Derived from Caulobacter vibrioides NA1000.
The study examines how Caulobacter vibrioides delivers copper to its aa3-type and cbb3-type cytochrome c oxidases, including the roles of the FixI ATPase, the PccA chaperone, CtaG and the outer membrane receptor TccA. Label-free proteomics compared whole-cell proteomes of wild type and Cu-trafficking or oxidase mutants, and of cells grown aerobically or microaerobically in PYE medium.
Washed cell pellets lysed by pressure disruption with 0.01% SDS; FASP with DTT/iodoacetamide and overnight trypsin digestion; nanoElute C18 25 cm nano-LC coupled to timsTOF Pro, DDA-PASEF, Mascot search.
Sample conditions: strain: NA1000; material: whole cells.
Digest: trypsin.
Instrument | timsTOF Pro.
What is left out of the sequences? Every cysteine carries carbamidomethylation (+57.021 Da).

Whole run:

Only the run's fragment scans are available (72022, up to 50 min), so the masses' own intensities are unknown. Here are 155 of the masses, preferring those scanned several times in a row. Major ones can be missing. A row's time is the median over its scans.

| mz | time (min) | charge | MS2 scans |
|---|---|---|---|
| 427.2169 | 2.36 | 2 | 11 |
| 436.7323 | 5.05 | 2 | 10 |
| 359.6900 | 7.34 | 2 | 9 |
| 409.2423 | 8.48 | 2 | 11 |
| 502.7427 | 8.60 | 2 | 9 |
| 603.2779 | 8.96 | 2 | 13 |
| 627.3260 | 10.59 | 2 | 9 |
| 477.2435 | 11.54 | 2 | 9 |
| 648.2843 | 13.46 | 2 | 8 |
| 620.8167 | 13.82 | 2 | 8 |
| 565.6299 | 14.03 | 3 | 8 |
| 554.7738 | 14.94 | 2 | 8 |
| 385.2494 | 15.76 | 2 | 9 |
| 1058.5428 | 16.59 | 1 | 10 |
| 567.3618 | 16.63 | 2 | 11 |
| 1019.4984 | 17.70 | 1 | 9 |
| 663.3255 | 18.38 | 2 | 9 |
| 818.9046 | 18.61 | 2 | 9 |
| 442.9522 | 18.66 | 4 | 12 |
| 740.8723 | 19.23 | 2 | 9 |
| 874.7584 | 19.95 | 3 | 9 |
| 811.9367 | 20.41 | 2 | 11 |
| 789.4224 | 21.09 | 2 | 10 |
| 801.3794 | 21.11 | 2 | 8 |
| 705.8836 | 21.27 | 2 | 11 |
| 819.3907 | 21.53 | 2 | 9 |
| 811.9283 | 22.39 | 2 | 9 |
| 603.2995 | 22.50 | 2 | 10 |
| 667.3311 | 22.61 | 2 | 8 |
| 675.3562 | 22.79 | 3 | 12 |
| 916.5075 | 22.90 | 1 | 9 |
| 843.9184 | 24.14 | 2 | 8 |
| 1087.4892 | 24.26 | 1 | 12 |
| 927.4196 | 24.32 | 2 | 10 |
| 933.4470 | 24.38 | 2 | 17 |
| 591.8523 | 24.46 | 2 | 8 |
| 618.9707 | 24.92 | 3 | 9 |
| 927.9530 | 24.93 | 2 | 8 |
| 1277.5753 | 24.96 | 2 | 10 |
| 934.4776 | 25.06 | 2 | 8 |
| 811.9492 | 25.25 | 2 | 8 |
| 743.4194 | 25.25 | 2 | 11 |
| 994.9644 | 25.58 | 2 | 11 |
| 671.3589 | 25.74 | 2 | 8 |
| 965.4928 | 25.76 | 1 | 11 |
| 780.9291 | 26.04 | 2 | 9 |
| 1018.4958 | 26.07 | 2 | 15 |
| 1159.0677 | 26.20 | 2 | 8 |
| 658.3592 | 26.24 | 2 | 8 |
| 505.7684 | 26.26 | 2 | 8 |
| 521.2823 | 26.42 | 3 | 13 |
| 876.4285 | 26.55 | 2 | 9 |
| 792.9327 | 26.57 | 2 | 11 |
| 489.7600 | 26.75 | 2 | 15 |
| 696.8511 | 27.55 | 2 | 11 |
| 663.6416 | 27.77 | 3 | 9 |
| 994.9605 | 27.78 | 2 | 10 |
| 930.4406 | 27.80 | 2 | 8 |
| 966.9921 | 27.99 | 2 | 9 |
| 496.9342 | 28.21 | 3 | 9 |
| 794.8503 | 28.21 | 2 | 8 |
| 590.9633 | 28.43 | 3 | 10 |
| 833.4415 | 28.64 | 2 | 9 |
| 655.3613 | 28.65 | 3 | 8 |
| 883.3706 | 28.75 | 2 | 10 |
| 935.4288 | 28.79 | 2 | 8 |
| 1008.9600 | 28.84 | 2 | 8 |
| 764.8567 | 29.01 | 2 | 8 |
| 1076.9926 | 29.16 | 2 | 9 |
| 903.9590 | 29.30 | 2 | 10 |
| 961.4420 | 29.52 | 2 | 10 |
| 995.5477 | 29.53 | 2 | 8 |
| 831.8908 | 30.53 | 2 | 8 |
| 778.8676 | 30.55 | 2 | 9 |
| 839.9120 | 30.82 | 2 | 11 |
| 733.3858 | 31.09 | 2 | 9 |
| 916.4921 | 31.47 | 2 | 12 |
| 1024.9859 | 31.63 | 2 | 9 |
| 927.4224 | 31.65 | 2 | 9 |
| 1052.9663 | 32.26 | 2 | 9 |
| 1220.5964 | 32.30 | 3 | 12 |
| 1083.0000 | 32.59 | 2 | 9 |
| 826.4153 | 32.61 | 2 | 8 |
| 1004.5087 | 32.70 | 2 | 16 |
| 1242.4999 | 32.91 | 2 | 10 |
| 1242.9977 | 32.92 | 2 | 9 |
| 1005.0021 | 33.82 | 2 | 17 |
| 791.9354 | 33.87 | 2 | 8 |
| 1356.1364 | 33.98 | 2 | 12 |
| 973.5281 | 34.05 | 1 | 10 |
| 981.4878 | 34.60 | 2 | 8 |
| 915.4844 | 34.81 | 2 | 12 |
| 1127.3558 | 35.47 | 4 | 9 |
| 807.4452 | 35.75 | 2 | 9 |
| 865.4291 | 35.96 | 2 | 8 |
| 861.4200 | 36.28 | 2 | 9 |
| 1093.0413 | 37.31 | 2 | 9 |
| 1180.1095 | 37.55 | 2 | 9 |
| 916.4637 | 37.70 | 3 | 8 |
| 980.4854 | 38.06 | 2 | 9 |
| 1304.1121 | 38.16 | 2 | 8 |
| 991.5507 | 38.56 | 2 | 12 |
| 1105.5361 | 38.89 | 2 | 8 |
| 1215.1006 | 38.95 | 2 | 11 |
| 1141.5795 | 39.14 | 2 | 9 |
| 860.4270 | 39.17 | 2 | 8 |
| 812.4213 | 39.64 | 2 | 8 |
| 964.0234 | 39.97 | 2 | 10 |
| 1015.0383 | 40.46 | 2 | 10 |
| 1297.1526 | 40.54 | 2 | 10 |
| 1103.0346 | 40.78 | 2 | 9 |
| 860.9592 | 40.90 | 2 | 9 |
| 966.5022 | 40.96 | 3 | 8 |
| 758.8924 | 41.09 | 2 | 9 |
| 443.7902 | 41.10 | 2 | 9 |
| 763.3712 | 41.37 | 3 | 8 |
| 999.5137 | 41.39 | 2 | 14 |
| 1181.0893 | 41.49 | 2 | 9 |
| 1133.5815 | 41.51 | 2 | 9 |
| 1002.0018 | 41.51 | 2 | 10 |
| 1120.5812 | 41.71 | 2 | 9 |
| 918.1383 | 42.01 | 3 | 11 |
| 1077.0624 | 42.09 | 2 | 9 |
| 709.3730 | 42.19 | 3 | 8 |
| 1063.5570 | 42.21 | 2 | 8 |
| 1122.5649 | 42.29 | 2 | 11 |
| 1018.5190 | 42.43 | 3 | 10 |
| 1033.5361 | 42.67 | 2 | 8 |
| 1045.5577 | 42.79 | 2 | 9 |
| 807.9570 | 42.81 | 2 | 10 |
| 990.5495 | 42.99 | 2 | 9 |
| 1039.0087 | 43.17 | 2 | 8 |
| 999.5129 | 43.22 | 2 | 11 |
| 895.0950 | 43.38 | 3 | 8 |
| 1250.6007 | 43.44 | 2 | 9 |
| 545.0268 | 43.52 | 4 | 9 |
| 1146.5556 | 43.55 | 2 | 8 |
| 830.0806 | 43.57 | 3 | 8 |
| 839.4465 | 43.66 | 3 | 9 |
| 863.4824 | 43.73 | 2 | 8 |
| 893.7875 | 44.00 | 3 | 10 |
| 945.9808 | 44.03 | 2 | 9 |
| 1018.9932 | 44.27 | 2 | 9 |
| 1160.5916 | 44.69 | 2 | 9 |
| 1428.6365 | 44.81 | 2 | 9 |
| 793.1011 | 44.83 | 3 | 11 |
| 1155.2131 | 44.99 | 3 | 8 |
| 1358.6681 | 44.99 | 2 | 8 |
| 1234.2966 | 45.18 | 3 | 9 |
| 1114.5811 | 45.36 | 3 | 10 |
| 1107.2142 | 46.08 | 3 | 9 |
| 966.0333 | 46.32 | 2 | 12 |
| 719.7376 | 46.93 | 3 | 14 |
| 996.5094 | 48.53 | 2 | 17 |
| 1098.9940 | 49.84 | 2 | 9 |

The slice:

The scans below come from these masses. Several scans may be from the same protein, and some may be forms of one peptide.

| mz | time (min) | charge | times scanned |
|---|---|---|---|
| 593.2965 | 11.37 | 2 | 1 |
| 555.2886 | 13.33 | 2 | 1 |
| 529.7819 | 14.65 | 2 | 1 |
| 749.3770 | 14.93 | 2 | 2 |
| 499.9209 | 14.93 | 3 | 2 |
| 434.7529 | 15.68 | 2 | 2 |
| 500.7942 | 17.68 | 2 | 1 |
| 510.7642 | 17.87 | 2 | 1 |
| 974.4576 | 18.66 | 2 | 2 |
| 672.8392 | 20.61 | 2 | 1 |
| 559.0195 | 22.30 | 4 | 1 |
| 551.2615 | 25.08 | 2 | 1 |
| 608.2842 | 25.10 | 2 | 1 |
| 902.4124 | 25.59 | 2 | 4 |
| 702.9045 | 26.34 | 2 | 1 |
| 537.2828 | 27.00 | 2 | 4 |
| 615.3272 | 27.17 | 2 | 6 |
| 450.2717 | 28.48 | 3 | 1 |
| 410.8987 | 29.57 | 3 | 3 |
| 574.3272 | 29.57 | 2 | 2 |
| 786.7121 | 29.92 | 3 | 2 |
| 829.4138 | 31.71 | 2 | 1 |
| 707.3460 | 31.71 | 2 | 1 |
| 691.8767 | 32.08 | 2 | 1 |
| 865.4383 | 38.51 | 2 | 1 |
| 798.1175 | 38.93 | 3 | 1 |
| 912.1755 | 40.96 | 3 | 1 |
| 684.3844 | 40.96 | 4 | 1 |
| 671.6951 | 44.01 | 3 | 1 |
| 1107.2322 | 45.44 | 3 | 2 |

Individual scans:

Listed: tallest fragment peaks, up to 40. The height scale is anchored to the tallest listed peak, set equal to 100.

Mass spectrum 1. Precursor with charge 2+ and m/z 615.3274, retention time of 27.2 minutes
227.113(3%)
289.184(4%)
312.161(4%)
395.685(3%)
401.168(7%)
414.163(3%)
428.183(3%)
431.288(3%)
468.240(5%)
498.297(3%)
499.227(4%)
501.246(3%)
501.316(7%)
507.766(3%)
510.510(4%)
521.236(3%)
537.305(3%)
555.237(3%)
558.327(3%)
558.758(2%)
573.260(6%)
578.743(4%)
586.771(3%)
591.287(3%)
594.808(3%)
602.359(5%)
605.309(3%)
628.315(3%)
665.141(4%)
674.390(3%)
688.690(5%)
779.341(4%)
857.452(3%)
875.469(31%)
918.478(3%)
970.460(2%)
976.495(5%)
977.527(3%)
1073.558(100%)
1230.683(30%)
Peaks accounted for: internal-PTSD (401.168) | y5 (501.316) | y6 (602.359) | y9-H2O (857.452) | y9 (875.469) | y10 (976.495) | y11 (1073.558)
Shortlist:
  GVPTSDATAALAR, probability 0.90
Protein: Ribose-5-phosphate isomerase A (rpiA, B8GYT0)

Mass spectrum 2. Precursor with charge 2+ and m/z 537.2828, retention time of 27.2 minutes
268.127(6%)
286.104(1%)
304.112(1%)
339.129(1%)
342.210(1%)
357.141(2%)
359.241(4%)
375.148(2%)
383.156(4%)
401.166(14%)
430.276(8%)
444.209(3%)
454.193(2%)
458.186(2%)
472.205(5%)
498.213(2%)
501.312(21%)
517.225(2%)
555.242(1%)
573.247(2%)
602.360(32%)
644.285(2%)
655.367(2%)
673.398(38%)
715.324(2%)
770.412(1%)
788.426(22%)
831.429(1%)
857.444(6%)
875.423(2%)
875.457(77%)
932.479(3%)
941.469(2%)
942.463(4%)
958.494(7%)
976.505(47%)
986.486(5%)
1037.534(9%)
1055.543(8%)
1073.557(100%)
Relative to scan 1, this peptide measures about 156.09 Da lighter. The peaks in common include scan 1's y5, y6, y9 and y10.
Peaks accounted for: b3-H2O (268.127) | internal-TSD-H2O (286.104) | internal-TSD (304.112) | y3-NH3 (342.210) | y3 (359.241) | internal-TSDA (375.148) | b4-H2O (383.156) | b4 (401.166) | y4 (430.276) | a5 (444.209) | b5-H2O (454.193) | b5 (472.205) | y5 (501.312) | b6-H2O (555.242) | b6 (573.247) | y6 (602.360) | b7 (644.285) | y7 (673.398) | b8 (715.324) | y8-H2O (770.412) | y8 (788.426) | y9-H2O (857.444) | y9 (875.457) | y10-H2O (958.494) | y10 (976.505) | p (1073.557)
Shortlist:
  PTSDATAALAR, probability 0.99
Protein: Ribose-5-phosphate isomerase A (rpiA, B8GYT0)

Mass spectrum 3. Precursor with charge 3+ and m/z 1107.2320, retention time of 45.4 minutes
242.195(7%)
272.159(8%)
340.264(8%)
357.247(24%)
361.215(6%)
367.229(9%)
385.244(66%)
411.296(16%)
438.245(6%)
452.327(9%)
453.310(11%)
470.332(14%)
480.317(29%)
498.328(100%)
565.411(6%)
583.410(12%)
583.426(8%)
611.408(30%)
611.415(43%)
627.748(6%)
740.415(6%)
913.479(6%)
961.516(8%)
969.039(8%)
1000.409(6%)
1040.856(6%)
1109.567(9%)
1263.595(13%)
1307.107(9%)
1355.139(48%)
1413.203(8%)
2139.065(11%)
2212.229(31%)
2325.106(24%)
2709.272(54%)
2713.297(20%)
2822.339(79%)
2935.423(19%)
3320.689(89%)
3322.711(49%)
Peaks accounted for: b3 (272.159) | a4 (357.247) | b4-H2O (367.229) | b4 (385.244) | internal-ALIL (411.296) | a5 (470.332) | b5-H2O (480.317) | b5 (498.328) | b6 (611.415) | y27++ (1355.139) | y21 (2139.065) | y23 (2325.106) | y27 (2709.272) | y28 (2822.339) | y29 (2935.423)
Shortlist:
  LSALILPSEAGEGGAEDAALFSSSGRPSLFDVR, probability 0.60
  none of these, probability 0.40
Protein: histidine kinase (CCNA_03143, A0A0H3CBI6), if the peptide is right

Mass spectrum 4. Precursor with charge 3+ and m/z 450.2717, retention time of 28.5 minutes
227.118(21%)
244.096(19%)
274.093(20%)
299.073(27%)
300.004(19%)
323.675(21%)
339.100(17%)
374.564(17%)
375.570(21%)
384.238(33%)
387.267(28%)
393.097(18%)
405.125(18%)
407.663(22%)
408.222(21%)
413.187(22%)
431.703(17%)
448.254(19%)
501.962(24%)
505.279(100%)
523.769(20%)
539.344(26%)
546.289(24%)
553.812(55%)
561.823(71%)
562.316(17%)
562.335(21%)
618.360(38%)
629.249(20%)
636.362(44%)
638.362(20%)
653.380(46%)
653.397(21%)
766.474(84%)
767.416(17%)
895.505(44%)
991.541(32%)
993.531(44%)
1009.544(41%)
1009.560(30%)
Peaks accounted for: y7++ (448.254) | y8++ (505.279) | y4 (539.344) | y9++ (561.823) | y10++ (618.360) | y5-NH3 (636.362) | y5 (653.380) | y6 (766.474) | y7 (895.505) | y8-H2O (991.541) | y8 (1009.560)
Shortlist:
  LLINELNHRVK, probability 0.99
Protein: histidine kinase (CCNA_03143, A0A0H3CBI6)

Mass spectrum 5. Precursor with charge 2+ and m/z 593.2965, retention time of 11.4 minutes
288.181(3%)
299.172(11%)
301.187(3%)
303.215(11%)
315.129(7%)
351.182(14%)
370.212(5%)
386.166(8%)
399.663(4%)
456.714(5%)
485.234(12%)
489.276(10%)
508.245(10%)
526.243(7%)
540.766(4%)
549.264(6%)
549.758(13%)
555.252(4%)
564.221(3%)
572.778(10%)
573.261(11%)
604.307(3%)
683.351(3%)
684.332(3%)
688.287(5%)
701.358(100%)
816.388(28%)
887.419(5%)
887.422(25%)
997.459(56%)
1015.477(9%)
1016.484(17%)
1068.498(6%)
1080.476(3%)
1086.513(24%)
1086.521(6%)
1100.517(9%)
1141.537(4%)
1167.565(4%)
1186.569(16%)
Peaks accounted for: b3 (299.172) | y2 (303.215) | internal-QAD (315.129) | y6++ (351.182) | b4 (370.212) | internal-AQAD (386.166) | b5 (485.234) | y4 (489.276) | y9++ (508.245) | internal-PDADR (555.252) | y5 (604.307) | y6-H2O (683.351) | y6-NH3 (684.332) | y6 (701.358) | y7 (816.388) | y8 (887.422) | y9-H2O (997.459) | y9 (1015.477) | y10-H2O (1068.498) | y10 (1086.513)
Shortlist:
  VAQADPDADRK, probability 0.99
Protein: DNA translocase FtsK (ftsK, Q9A262)

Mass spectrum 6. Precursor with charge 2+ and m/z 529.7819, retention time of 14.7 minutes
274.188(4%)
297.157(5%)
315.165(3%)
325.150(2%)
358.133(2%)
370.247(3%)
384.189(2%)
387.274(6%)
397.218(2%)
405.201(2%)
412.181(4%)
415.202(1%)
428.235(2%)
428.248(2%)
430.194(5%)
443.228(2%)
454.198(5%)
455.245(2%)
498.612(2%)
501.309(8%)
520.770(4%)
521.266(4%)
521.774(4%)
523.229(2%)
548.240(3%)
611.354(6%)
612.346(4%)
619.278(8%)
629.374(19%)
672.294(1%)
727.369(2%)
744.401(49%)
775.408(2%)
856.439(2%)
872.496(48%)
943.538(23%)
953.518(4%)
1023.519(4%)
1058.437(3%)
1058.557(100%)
Peaks accounted for: y2 (274.188) | b3-H2O (297.157) | b3 (315.165) | y3-NH3 (370.247) | b7-H2O++ (384.189) | y3 (387.274) | b4-H2O (412.181) | y7-NH3++ (428.235) | b4 (430.194) | internal-AKDQ (443.228) | y4 (501.309) | p-H2O++ (520.770) | p-NH3++ (521.266) | y5-NH3 (612.346) | y5 (629.374) | b6 (672.294) | y6-NH3 (727.369) | y6 (744.401) | y7 (872.496) | y8 (943.538) | p (1058.557)
Shortlist:
  DAKDQNIVR, probability 0.99
Protein: LPS export ABC transporter periplasmic protein LptC (CCNA_01226, A0A0H3C7M2)

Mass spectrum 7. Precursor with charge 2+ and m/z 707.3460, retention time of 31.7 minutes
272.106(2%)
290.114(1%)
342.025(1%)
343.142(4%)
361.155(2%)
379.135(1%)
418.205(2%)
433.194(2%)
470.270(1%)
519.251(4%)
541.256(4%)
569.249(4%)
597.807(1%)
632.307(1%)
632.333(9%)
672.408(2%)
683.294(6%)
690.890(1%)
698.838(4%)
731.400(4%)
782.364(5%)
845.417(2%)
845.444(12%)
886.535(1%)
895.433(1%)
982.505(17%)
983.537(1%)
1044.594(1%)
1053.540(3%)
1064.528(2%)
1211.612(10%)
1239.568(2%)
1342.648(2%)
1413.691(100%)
Peaks accounted for: b3-H2O (272.106) | b3 (290.114) | b4-H2O (343.142) | b4 (361.155) | y3 (418.205) | y4 (519.251) | a6 (541.256) | b6 (569.249) | y11-NH3++ (597.807) | y5 (632.333) | b7 (683.294) | p-NH3++ (698.838) | y6 (731.400) | b8 (782.364) | y7 (845.444) | b9 (895.433) | y8 (982.505) | y9 (1053.540) | y11 (1211.612) | b12 (1239.568) | y12 (1342.648) | p (1413.691)
Shortlist:
  AMSAAHNVLTNER, probability 0.99
Protein: histidine kinase (CCNA_03143, A0A0H3CBI6)

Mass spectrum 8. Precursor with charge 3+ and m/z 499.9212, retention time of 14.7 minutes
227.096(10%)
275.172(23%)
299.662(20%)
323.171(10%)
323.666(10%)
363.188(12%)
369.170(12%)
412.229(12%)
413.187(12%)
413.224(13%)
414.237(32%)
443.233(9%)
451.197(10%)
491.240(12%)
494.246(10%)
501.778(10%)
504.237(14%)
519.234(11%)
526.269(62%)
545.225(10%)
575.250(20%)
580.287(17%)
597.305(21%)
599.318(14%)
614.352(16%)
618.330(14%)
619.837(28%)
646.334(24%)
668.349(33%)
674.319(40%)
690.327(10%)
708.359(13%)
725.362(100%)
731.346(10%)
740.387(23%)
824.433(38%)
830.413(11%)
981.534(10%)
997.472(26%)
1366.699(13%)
Peaks accounted for: y3 (275.172) | y8++ (363.188) | y4 (412.229) | y13+++ (413.224) | internal-KEGV (414.237) | p-NH3+++ (494.246) | y5 (526.269) | b5 (575.250) | y6-NH3 (580.287) | y6 (597.305) | y7 (668.349) | b6 (674.319) | y8 (725.362) | y9 (824.433) | b8 (830.413) | y14 (1366.699)
Shortlist:
  MEKEGVVGAANHAGK, probability 0.99
Protein: DNA translocase FtsK (ftsK, Q9A262)

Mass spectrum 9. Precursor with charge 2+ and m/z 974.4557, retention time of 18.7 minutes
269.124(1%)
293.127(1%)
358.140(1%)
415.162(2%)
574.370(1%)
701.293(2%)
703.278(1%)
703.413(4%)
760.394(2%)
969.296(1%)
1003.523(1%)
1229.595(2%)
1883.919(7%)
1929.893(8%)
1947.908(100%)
Peaks accounted for: b3-H2O (358.140) | b4-H2O (415.162) | y5 (574.370) | b7-H2O (701.293) | y6 (703.413) | y9 (1003.523) | y11 (1229.595) | p (1947.908)
Shortlist:
  EVM(+15.99)GATNPENADEGTIRK, probability 0.60
  none of these, probability 0.40
Protein: Nucleoside diphosphate kinase (ndk, B8GW43), if the peptide is right

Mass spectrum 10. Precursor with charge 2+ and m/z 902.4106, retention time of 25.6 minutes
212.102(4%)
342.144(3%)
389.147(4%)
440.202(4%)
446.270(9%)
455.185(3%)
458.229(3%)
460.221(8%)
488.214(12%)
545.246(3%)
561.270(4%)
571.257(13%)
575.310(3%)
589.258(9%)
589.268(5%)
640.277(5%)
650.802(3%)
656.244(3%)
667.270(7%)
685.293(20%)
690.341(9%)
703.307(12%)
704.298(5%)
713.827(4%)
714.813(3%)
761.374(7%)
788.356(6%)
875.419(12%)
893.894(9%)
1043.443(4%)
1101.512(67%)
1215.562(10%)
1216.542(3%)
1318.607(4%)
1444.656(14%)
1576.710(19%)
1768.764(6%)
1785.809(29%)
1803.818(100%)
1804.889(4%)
Peaks accounted for: internal-NP (212.102) | b3-H2O (342.144) | y4 (446.270) | internal-NPEN (455.185) | a5 (460.221) | b5 (488.214) | a6 (561.270) | b6-H2O (571.257) | y5 (575.310) | b6 (589.268) | b7-H2O (685.293) | y6 (690.341) | b7 (703.307) | y14-H2O++ (713.827) | y7 (761.374) | y15++ (788.356) | y8 (875.419) | p-NH3++ (893.894) | b10 (1043.443) | y10 (1101.512) | y11 (1215.562) | y14 (1444.656) | p (1803.818)
Shortlist:
  EVMGATNPENADEGTIR, probability 0.99
Protein: Nucleoside diphosphate kinase (ndk, B8GW43)

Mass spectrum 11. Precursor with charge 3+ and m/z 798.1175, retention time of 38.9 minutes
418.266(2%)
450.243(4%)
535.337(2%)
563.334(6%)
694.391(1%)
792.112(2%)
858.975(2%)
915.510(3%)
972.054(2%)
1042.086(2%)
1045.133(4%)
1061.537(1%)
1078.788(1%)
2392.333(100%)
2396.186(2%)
Peaks accounted for: y4 (418.266) | b5 (450.243) | a6 (535.337) | b6 (563.334) | p-H2O+++ (792.112) | y16++ (858.975) | y17++ (915.510) | y18++ (972.054) | p (2392.333)
Shortlist:
  AAGIHLIMATQRPSVDVITGTIK, probability 0.60
  none of these, probability 0.40
Protein: DNA translocase FtsK (ftsK, Q9A262), if the peptide is right

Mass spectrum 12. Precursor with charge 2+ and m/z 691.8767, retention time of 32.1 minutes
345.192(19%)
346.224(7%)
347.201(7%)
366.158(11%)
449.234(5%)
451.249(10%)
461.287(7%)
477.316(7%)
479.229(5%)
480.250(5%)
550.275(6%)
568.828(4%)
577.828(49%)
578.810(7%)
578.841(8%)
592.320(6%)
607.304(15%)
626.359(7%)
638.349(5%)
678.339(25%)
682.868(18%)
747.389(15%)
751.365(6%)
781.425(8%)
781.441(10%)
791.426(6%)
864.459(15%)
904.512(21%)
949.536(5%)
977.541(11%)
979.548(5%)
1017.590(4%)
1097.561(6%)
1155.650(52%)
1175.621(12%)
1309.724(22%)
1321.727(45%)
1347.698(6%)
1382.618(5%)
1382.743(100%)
Peaks accounted for: b3 (366.158) | y5 (449.234) | internal-PHLL (461.287) | internal-HLLI (477.316) | y6 (550.275) | y12-H2O++ (568.828) | y12++ (577.828) | b5 (592.320) | y7 (607.304) | y13++ (626.359) | y8 (678.339) | p-H2O++ (682.868) | y9 (791.426) | y10 (904.512) | y11 (1017.590) | p (1382.743)
Shortlist:
  MPHLLIAGTTGSGK, probability 0.99
Protein: DNA translocase FtsK (ftsK, Q9A262)

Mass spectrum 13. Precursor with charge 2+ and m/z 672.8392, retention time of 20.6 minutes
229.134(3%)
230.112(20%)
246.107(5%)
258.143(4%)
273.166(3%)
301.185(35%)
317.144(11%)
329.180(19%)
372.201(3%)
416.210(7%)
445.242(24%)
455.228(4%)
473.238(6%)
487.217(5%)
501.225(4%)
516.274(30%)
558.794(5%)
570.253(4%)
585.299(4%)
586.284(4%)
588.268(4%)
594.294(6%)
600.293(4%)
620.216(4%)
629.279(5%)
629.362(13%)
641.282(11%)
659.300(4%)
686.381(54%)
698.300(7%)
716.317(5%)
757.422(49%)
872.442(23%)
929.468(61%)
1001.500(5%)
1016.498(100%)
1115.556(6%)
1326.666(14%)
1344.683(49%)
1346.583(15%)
Peaks accounted for: b3 (230.112) | internal-AVS (258.143) | y3 (301.185) | b4 (329.180) | b5 (416.210) | y5 (445.242) | b6-H2O (455.228) | b6 (473.238) | y6 (516.274) | b7-H2O (570.253) | y14-NH3++ (585.299) | b7 (588.268) | y7 (629.362) | b8-H2O (641.282) | b8 (659.300) | y8 (686.381) | b9-H2O (698.300) | b9 (716.317) | y9 (757.422) | y10 (872.442) | y11 (929.468) | y12 (1016.498) | y13 (1115.556)
Shortlist:
  TGAVSGDAGIAGSGPK, probability 0.99
Protein: LPS export ABC transporter periplasmic protein LptC (CCNA_01226, A0A0H3C7M2)

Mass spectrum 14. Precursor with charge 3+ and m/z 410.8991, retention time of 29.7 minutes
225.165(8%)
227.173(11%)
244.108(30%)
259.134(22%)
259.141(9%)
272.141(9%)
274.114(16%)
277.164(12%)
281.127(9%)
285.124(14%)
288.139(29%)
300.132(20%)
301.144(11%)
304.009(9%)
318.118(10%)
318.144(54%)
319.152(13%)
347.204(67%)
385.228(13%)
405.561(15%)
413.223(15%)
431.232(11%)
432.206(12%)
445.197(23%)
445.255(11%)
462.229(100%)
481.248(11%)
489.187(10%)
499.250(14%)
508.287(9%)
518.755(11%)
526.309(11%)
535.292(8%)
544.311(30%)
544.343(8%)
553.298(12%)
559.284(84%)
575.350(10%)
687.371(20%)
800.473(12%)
Peaks accounted for: internal-II (227.173) | y2-NH3 (259.141) | b3-H2O (300.132) | b3 (318.144) | y3 (347.204) | b7++ (385.228) | b4-H2O (413.223) | b4 (431.232) | y4-NH3 (445.197) | y4 (462.229) | b5-H2O (526.309) | b5 (544.311) | y5 (559.284) | y6 (687.371) | y7 (800.473)
Shortlist:
  T(-18.01)FSIIKPDATR, probability 0.50
  TFS(-18.01)IIKPDATR, probability 0.35
Positional isomers that this scan does not fully resolve.
Protein: Nucleoside diphosphate kinase (ndk, B8GW43)

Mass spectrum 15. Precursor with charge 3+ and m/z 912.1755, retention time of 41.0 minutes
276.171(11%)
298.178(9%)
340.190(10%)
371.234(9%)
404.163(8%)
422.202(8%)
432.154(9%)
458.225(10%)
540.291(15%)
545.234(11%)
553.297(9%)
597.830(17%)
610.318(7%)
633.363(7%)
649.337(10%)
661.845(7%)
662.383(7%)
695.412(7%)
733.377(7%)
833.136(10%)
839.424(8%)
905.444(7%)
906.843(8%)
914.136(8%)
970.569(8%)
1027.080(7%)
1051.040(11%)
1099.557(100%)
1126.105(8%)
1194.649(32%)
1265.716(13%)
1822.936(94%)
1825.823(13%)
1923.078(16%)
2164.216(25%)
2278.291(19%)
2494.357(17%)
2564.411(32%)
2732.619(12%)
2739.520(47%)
Peaks accounted for: internal-PEL (340.190) | b5 (458.225) | y10-H2O++ (540.291) | b6-H2O (553.297) | y11++ (597.830) | b7-H2O (610.318) | b13++ (633.363) | b22++ (1126.105) | y11 (1194.649) | b13 (1265.716) | b19 (1923.078) | y20 (2164.216) | y24 (2564.411)
Shortlist:
  GLATDLGGKPELLFKPEGVEAQLPVR, probability 0.90
Protein: histidine kinase (CCNA_03143, A0A0H3CBI6)

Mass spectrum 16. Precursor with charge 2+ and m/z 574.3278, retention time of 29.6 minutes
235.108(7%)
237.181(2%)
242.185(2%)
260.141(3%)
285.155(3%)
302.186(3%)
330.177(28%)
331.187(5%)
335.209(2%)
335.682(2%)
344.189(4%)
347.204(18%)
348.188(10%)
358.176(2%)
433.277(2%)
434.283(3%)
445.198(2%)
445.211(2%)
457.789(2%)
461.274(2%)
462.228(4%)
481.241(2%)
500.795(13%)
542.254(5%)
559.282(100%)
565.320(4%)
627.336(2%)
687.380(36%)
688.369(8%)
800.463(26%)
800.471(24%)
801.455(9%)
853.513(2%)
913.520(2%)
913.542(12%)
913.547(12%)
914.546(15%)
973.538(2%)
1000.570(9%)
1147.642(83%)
Peaks accounted for: b2 (235.108) | internal-IK (242.185) | b3-H2O (330.177) | y6-NH3++ (335.682) | y6++ (344.189) | y3 (347.204) | b3 (348.188) | y4-NH3 (445.198) | b4 (461.274) | y4 (462.228) | y9++ (500.795) | y5-NH3 (542.254) | y5 (559.282) | p-H2O++ (565.320) | y6 (687.380) | y7 (800.463) | b7 (801.455) | y8 (913.547) | b9 (973.538) | y9 (1000.570) | p (1147.642)
Shortlist:
  FSIIKPDATR, probability 0.99
Protein: Nucleoside diphosphate kinase (ndk, B8GW43)

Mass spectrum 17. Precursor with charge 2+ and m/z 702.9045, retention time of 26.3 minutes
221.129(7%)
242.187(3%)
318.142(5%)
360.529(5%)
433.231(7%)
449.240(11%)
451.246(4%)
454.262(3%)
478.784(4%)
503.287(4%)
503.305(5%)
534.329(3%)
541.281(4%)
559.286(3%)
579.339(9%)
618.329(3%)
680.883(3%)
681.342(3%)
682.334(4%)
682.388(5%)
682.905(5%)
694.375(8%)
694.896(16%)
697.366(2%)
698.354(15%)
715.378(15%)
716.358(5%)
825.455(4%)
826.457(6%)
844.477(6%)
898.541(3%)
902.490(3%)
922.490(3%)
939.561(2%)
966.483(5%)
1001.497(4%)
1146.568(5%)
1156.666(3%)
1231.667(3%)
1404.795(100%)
Peaks accounted for: a2 (221.129) | b3-H2O (318.142) | b4 (449.240) | internal-IKPD (454.262) | y8++ (478.784) | y4 (503.305) | y5 (618.329) | p-NH3++ (694.375) | y6-H2O (697.366) | y6-NH3 (698.354) | y6 (715.378) | y7-H2O (825.455) | y7-NH3 (826.457) | b8 (902.490) | y10 (1156.666) | p (1404.795)
Shortlist:
  TFSIIKPDATRR, probability 0.90
Protein: Nucleoside diphosphate kinase (ndk, B8GW43)

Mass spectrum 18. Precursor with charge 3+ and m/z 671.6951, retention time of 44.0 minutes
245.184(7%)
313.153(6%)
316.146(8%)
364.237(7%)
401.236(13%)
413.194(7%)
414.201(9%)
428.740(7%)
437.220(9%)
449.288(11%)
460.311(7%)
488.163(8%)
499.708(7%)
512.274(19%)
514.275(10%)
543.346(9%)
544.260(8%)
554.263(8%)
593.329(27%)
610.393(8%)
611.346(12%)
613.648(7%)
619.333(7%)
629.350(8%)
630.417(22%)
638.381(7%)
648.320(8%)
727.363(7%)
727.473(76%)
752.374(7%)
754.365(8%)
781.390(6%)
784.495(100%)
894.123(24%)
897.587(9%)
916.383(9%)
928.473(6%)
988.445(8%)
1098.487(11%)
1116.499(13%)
Peaks accounted for: b3 (316.146) | y7++ (364.237) | y9++ (449.288) | y4 (460.311) | b5-H2O (512.274) | b6-H2O (611.346) | b6 (629.350) | y6 (630.417) | y7 (727.473) | y8 (784.495) | y9 (897.587) | b11-H2O (1098.487) | b11 (1116.499)
Shortlist:
  TVDLTVDGADEIGPGLSLIK, probability 0.90
Protein: Ribose-5-phosphate isomerase A (rpiA, B8GYT0)

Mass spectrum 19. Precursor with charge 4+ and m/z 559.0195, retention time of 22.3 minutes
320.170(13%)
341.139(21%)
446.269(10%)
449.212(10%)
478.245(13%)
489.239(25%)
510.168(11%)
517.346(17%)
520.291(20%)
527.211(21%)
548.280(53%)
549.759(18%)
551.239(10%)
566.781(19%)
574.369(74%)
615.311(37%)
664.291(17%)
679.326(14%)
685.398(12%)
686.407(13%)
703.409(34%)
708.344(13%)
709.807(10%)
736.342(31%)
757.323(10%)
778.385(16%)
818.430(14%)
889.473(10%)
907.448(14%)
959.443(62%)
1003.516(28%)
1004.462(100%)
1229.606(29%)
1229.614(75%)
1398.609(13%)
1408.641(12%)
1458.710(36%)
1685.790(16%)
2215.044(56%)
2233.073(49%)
Peaks accounted for: b2 (320.170) | b3 (449.212) | y4 (517.346) | a4 (520.291) | internal-PENAD (527.211) | b4 (548.280) | y10++ (566.781) | y5 (574.369) | y11++ (615.311) | b12-NH3++ (664.291) | b5 (679.326) | y6-H2O (685.398) | y6 (703.409) | a6 (708.344) | b6 (736.342) | b14-NH3++ (757.323) | y7 (818.430) | y8 (889.473) | y9 (1003.516) | b9 (1004.462) | y11 (1229.614) | b13-NH3 (1398.609) | y16 (1685.790) | p (2233.073)
Shortlist:
  YREVMGAT(-18.01)NPENADEGTIRK, probability 0.85
  none of these, probability 0.15
Protein: Nucleoside diphosphate kinase (ndk, B8GW43)

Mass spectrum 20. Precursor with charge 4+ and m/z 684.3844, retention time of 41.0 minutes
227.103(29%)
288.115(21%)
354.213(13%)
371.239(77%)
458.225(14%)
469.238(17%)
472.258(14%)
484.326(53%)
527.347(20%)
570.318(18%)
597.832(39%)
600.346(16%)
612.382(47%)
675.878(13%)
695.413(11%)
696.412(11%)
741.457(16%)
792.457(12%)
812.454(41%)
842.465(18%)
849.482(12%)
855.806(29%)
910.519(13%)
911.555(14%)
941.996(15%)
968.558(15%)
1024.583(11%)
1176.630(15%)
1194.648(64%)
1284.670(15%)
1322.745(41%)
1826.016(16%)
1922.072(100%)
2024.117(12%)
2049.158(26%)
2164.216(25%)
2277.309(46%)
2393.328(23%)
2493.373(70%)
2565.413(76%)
Same neutral mass as scan 15, in a different charge state and at about the same time. The peaks in common include that scan's b5, y11, y11++ and y20.
Peaks accounted for: internal-PE (227.103) | y3-NH3 (354.213) | y3 (371.239) | b5 (458.225) | y4 (484.326) | y11++ (597.832) | y5 (612.382) | y7 (812.454) | y9 (968.558) | y11-H2O (1176.630) | y11 (1194.648) | y12 (1322.745) | y17 (1922.072) | y20 (2164.216) | y21 (2277.309) | y23 (2493.373)
Shortlist:
  GLATDLGGKPELLFKPEGVEAQLPVR, probability 0.90
Protein: histidine kinase (CCNA_03143, A0A0H3CBI6)

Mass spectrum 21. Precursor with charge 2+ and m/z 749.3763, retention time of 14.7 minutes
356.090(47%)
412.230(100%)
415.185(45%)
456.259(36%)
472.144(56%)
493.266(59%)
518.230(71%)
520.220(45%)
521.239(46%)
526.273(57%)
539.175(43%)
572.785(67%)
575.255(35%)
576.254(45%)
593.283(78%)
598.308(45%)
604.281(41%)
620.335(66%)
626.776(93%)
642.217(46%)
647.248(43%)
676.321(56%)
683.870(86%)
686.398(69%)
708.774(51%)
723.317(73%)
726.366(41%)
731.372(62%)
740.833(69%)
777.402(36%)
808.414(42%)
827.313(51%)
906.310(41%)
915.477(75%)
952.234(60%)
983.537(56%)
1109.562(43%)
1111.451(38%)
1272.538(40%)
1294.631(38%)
Same neutral mass as scan 8, at another charge and at about the same time. Shared peaks include that scan's b5, y4 and y5.
Peaks accounted for: y4 (412.230) | b4 (518.230) | y5 (526.273) | b5 (575.255) | b14++ (676.321) | y14++ (683.870) | y12 (1109.562) | b13 (1294.631)
Shortlist:
  MEKEGVVGAANHAGK, probability 0.99
Protein: DNA translocase FtsK (ftsK, Q9A262)

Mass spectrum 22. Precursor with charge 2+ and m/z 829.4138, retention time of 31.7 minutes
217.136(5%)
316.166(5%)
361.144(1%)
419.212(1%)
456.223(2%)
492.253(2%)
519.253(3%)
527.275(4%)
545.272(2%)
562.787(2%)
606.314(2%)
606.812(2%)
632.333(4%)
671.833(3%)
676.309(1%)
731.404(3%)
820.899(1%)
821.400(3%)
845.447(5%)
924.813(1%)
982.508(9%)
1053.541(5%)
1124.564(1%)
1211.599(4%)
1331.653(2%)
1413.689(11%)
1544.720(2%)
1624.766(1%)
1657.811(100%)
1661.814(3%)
Against scan 7, this peptide measures about 244.14 Da heavier. Recurring here: scan 7's y4, y5, y6, y7, y8, y9 and y11.
Peaks accounted for: a2 (217.136) | b3 (316.166) | y4 (519.253) | y9++ (527.275) | y10++ (562.787) | y11++ (606.314) | y11++ isotope (606.812) | y5 (632.333) | y12++ (671.833) | b7 (676.309) | y6 (731.404) | p-NH3++ (820.899) | y7 (845.447) | y8 (982.508) | y9 (1053.541) | y10 (1124.564) | y11 (1211.599) | y13 (1413.689) | y14 (1544.720) | p (1657.811)
Shortlist:
  LMAMSAAHNVLTNER, probability 0.99
Protein: histidine kinase (CCNA_03143, A0A0H3CBI6)

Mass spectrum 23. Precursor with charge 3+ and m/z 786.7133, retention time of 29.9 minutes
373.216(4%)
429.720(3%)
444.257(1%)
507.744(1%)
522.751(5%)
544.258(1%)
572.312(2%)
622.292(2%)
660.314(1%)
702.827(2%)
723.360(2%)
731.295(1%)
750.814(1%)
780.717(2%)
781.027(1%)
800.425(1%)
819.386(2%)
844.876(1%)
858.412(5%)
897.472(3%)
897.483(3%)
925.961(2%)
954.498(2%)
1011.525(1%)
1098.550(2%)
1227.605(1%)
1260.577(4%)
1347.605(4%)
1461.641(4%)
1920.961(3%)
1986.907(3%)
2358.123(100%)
Peaks accounted for: y3 (373.216) | b8++ (429.720) | y4 (444.257) | b9++ (522.751) | y5 (572.312) | b6 (622.292) | b13++ (702.827) | p-H2O+++ (780.717) | p-NH3+++ (781.027) | y7 (800.425) | y15++ (819.386) | b8 (858.412) | y8 (897.483) | y9 (954.498) | y10 (1011.525) | y11 (1098.550) | y12 (1227.605) | b11 (1260.577) | b12 (1347.605) | b14 (1461.641) | y18 (1920.961) | p (2358.123)
Shortlist:
  GENHALVHWSESGGPEVQAPTR, probability 0.99
Protein: histidine kinase (CCNA_03143, A0A0H3CBI6)

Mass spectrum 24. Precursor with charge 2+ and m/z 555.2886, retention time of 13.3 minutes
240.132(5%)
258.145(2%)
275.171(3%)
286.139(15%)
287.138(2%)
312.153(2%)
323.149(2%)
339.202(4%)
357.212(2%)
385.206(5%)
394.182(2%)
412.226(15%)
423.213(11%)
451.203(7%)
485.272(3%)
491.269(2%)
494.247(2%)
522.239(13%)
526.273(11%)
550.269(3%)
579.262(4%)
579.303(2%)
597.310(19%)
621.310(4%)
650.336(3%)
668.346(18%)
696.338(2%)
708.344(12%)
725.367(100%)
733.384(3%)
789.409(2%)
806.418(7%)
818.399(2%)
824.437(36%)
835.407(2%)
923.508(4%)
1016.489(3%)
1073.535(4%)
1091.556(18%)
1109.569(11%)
Against scan 8, the neutral mass is about 388.18 Da lighter. Recurring here: that scan's y3, y4, y5, y6, y7, y8 and y9. Shifted by that mass: that scan's b6 to 286.139 (b3 here).
Peaks accounted for: a3 (258.145) | y3 (275.171) | b3 (286.139) | a4 (357.212) | b4 (385.206) | internal-AANH (394.182) | y4 (412.226) | y5 (526.273) | y6 (597.310) | y7 (668.346) | y8-NH3 (708.344) | y8 (725.367) | y9 (824.437) | b9 (835.407) | y10 (923.508) | p (1109.569)
Shortlist:
  EGVVGAANHAGK, probability 0.99
Protein: DNA translocase FtsK (ftsK, Q9A262)

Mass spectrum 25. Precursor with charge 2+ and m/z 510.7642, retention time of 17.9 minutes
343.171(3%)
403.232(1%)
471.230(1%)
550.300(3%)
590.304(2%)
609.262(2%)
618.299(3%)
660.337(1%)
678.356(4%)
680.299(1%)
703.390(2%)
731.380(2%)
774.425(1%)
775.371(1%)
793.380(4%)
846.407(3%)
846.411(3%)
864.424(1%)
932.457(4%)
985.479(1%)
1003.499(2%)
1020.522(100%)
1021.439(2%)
Peaks accounted for: b3 (343.171) | y3 (403.232) | b4 (471.230) | y4 (550.300) | a5 (590.304) | b5 (618.299) | y5-H2O (660.337) | y5 (678.356) | a6 (703.390) | b6 (731.380) | y6-H2O (775.371) | y6 (793.380) | b7 (846.411) | y7-NH3 (932.457) | p (1020.522)
Shortlist:
  ARDQFIDR, probability 0.99
Protein: histidine kinase (CCNA_03143, A0A0H3CBI6)

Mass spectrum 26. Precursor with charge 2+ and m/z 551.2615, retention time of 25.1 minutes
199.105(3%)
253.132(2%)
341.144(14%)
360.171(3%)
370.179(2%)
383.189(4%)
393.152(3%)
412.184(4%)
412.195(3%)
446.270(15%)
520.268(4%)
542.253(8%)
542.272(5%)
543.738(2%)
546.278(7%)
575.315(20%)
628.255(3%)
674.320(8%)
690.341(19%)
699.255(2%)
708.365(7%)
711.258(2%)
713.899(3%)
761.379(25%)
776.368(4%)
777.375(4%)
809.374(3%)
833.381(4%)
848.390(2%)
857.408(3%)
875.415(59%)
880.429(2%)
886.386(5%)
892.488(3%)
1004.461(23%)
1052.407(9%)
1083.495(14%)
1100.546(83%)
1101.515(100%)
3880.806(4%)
Against scan 10, this peptide measures about 702.30 Da lighter. Recurring here: scan 10's y4, y5, y6, y7 and y8. Shifted by that mass: scan 10's b10 to 341.144 (b3 here).
Peaks accounted for: a2 (199.105) | b3 (341.144) | b4 (412.184) | y4 (446.270) | p-H2O++ (542.253) | y5 (575.315) | y6 (690.341) | y7 (761.379) | y8-H2O (857.408) | y8 (875.415) | y9 (1004.461) | p (1101.515)
Shortlist:
  PENADEGTIR, probability 0.99
Protein: Nucleoside diphosphate kinase (ndk, B8GW43)

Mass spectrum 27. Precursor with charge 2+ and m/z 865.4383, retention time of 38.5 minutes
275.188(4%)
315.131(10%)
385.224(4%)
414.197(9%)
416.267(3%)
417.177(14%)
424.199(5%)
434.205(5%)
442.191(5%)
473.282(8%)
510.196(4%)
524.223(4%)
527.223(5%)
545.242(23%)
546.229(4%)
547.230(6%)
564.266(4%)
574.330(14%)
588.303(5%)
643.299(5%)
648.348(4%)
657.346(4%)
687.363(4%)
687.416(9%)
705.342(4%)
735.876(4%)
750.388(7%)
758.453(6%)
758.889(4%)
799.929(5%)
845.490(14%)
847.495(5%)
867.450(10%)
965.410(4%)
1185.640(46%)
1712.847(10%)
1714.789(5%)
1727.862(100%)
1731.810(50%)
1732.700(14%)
Peaks accounted for: internal-GEQ (315.131) | internal-VGEQ (414.197) | y3 (416.267) | b4 (417.177) | y4 (473.282) | b5-H2O (527.223) | b5 (545.242) | y5 (574.330) | y12-H2O++ (648.348) | y12++ (657.346) | y6 (687.416) | y14++ (750.388) | y7 (758.453) | y15++ (799.929) | y8 (845.490) | y11 (1185.640)
Shortlist:
  MVGEQPGWSALTGQIR, probability 0.99
Protein: histidine kinase (CCNA_03143, A0A0H3CBI6)

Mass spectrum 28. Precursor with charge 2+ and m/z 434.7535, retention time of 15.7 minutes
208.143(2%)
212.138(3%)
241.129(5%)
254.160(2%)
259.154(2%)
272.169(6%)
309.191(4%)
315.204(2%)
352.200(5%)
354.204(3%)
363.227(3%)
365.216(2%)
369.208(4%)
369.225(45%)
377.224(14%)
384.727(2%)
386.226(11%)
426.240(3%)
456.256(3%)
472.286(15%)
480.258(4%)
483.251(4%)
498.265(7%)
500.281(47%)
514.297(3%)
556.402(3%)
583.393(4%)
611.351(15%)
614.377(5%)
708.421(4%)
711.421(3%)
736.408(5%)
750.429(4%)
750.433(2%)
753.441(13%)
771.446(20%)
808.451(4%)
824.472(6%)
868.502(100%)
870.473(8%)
Peaks accounted for: b2-NH3 (241.129) | y2-H2O (254.160) | y2 (272.169) | y3-NH3 (352.200) | y3 (369.225) | b6++ (377.224) | p-NH3++ (426.240) | a4 (472.286) | y4-H2O (480.258) | b4-NH3 (483.251) | y4 (498.265) | b4 (500.281) | y5 (611.351) | b6-NH3 (736.408) | y6-NH3 (750.429) | b6 (753.441) | p (868.502)
Shortlist:
  TRLEPRP, probability 0.99
Protein: LPS export ABC transporter periplasmic protein LptC (CCNA_01226, A0A0H3C7M2)

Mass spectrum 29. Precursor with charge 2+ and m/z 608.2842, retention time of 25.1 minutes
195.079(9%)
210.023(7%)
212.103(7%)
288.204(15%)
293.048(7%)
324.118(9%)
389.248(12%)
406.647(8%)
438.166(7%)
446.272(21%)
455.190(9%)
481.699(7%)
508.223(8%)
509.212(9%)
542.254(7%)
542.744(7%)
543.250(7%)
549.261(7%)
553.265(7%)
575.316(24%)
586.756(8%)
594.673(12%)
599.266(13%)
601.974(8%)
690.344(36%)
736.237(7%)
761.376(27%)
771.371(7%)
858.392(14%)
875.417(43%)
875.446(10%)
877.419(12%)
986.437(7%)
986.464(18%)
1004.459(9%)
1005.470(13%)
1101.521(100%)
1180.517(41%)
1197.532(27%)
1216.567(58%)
Compared with scan 26, the neutral mass is about 114.05 Da heavier. The peaks in common include that scan's y4, y5, y6, y7, y8 and y9. Shifted by that mass: scan 26's b3 to 455.190 (b4 here).
Peaks accounted for: b2-NH3 (195.079) | b2 (212.103) | y2 (288.204) | b3-NH3 (324.118) | y3 (389.248) | b4-NH3 (438.166) | y4 (446.272) | b4 (455.190) | b5-H2O (508.223) | y10-H2O++ (542.254) | y10-NH3++ (542.744) | y10-NH3++ isotope (543.250) | y5 (575.316) | y6 (690.344) | y7 (761.376) | y8-NH3 (858.392) | y8 (875.417) | y9-H2O (986.464) | y9 (1004.459) | y10 (1101.521)
Shortlist:
  NPENADEGTIR, probability 0.99
Protein: Nucleoside diphosphate kinase (ndk, B8GW43)

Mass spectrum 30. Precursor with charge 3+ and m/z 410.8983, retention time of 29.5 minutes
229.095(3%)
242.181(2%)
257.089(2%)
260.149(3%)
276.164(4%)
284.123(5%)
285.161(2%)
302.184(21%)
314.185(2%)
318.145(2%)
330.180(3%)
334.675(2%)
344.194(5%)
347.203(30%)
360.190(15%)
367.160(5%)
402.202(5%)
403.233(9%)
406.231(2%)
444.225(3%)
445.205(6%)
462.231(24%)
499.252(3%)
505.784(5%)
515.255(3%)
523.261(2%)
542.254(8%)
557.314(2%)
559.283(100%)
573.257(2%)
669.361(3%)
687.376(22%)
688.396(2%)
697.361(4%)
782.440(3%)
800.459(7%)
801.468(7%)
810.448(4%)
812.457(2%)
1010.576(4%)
Relative to scan 16, the neutral mass is about 83.03 Da heavier. Shared peaks include that scan's y3, y4, y5, y6, y6++ and y7. Moved by the same mass: that scan's b2 to 318.145 (b3 here).
Peaks accounted for: y2 (276.164) | internal-PDA (284.123) | b3 (318.145) | y3-NH3 (330.180) | y6++ (344.194) | y3 (347.203) | y4-H2O (444.225) | y4-NH3 (445.205) | y4 (462.231) | y5-NH3 (542.254) | y5 (559.283) | y6-H2O (669.361) | y6 (687.376) | y7-H2O (782.440) | y7 (800.459)
Shortlist:
  T(-18.01)FSIIKPDATR, probability 0.50
  TFS(-18.01)IIKPDATR, probability 0.35
Positional isomers that this scan does not fully resolve.
Protein: Nucleoside diphosphate kinase (ndk, B8GW43)

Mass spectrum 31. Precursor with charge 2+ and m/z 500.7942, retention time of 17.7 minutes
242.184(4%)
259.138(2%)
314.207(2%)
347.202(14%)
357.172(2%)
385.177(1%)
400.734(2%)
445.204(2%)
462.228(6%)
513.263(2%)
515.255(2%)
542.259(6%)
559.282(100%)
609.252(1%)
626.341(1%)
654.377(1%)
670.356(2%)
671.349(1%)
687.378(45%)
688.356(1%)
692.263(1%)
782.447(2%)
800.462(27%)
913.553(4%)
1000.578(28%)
Relative to scan 16, the neutral mass is about 147.07 Da lighter. Shared peaks include scan 16's y3, y4, y5, y6, y7 and y8. Shifted by that mass: scan 16's b4 to 314.207 (b3 here), b7 to 654.377 (b6 here).
Peaks accounted for: internal-IK (242.184) | y2-NH3 (259.138) | b3 (314.207) | y3 (347.202) | y7++ (400.734) | y4-NH3 (445.204) | y4 (462.228) | y5-NH3 (542.259) | y5 (559.282) | b6 (654.377) | y6-NH3 (670.356) | y6 (687.378) | y7-H2O (782.447) | y7 (800.462) | y8 (913.553) | p (1000.578)
Shortlist:
  SIIKPDATR, probability 0.99
Protein: Nucleoside diphosphate kinase (ndk, B8GW43)

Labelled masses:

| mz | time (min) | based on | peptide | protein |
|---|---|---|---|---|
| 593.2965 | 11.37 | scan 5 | VAQADPDADRK | ftsK |
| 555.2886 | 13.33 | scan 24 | EGVVGAANHAGK | ftsK |
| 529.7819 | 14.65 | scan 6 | DAKDQNIVR | LPS export ABC transporter periplasmic protein LptC (A0A0H3C7M2) |
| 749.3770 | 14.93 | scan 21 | MEKEGVVGAANHAGK | ftsK |
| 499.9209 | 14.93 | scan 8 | MEKEGVVGAANHAGK | ftsK |
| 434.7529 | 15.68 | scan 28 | TRLEPRP | LPS export ABC transporter periplasmic protein LptC (A0A0H3C7M2) |
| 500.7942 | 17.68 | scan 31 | SIIKPDATR | ndk |
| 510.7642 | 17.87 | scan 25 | ARDQFIDR | histidine kinase (A0A0H3CBI6) |
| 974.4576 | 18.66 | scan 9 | EVM(+15.99)GATNPENADEGTIRK (uncertain) | ndk, if the peptide is right |
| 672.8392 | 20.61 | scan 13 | TGAVSGDAGIAGSGPK | LPS export ABC transporter periplasmic protein LptC (A0A0H3C7M2) |
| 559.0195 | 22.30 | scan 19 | YREVMGAT(-18.01)NPENADEGTIRK | ndk |
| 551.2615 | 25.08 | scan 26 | PENADEGTIR | ndk |
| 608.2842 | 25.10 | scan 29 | NPENADEGTIR | ndk |
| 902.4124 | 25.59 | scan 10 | EVMGATNPENADEGTIR | ndk |
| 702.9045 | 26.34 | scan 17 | TFSIIKPDATRR | ndk |
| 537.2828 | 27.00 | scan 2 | PTSDATAALAR | rpiA |
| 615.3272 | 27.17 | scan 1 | GVPTSDATAALAR | rpiA |
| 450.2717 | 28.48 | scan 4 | LLINELNHRVK | histidine kinase (A0A0H3CBI6) |
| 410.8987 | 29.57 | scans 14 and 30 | T(-18.01)FSIIKPDATR (site uncertain) | ndk |
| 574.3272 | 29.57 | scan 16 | FSIIKPDATR | ndk |
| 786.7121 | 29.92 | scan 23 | GENHALVHWSESGGPEVQAPTR | histidine kinase (A0A0H3CBI6) |
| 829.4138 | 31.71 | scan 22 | LMAMSAAHNVLTNER | histidine kinase (A0A0H3CBI6) |
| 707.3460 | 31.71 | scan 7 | AMSAAHNVLTNER | histidine kinase (A0A0H3CBI6) |
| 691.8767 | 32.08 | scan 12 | MPHLLIAGTTGSGK | ftsK |
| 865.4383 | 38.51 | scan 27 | MVGEQPGWSALTGQIR | histidine kinase (A0A0H3CBI6) |
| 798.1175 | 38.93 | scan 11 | AAGIHLIMATQRPSVDVITGTIK (uncertain) | ftsK, if the peptide is right |
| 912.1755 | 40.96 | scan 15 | GLATDLGGKPELLFKPEGVEAQLPVR | histidine kinase (A0A0H3CBI6) |
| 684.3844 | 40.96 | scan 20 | GLATDLGGKPELLFKPEGVEAQLPVR | histidine kinase (A0A0H3CBI6) |
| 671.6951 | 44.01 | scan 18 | TVDLTVDGADEIGPGLSLIK | rpiA |
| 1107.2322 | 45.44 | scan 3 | LSALILPSEAGEGGAEDAALFSSSGRPSLFDVR (uncertain) | histidine kinase (A0A0H3CBI6), if the peptide is right |

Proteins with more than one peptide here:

- Scans 1, 2 and 18: 3 peptides of Ribose-5-phosphate isomerase A (rpiA, B8GYT0). These scans cover residues 49-61 and 75-94 of its 227 residues.
- Scans 4, 7, 15, 20, 22, 23, 25 and 27: 7 peptides of histidine kinase (CCNA_03143, A0A0H3CBI6). These scans cover residues 157-172, 384-394, 417-439, 514-535 and 546-571 of its 589 residues. Scan 3 may belong here too.
- Scans 5, 8, 12, 21 and 24: 4 peptides of DNA translocase FtsK (ftsK, Q9A262). These scans cover residues 101-111, 466-479 and 794-808 of its 819 residues. Scan 11 may belong here too.
- Scans 6, 13 and 28: 3 peptides of LPS export ABC transporter periplasmic protein LptC (CCNA_01226, A0A0H3C7M2). These scans cover residues 97-105, 164-179 and 204-210 of its 210 residues.
- Scans 10, 14, 16, 17, 19, 26, 29, 30 and 31: 8 peptides of Nucleoside diphosphate kinase (ndk, B8GW43). These scans cover residues 5-16 and 85-104 of its 139 residues. Scan 9 may belong here too.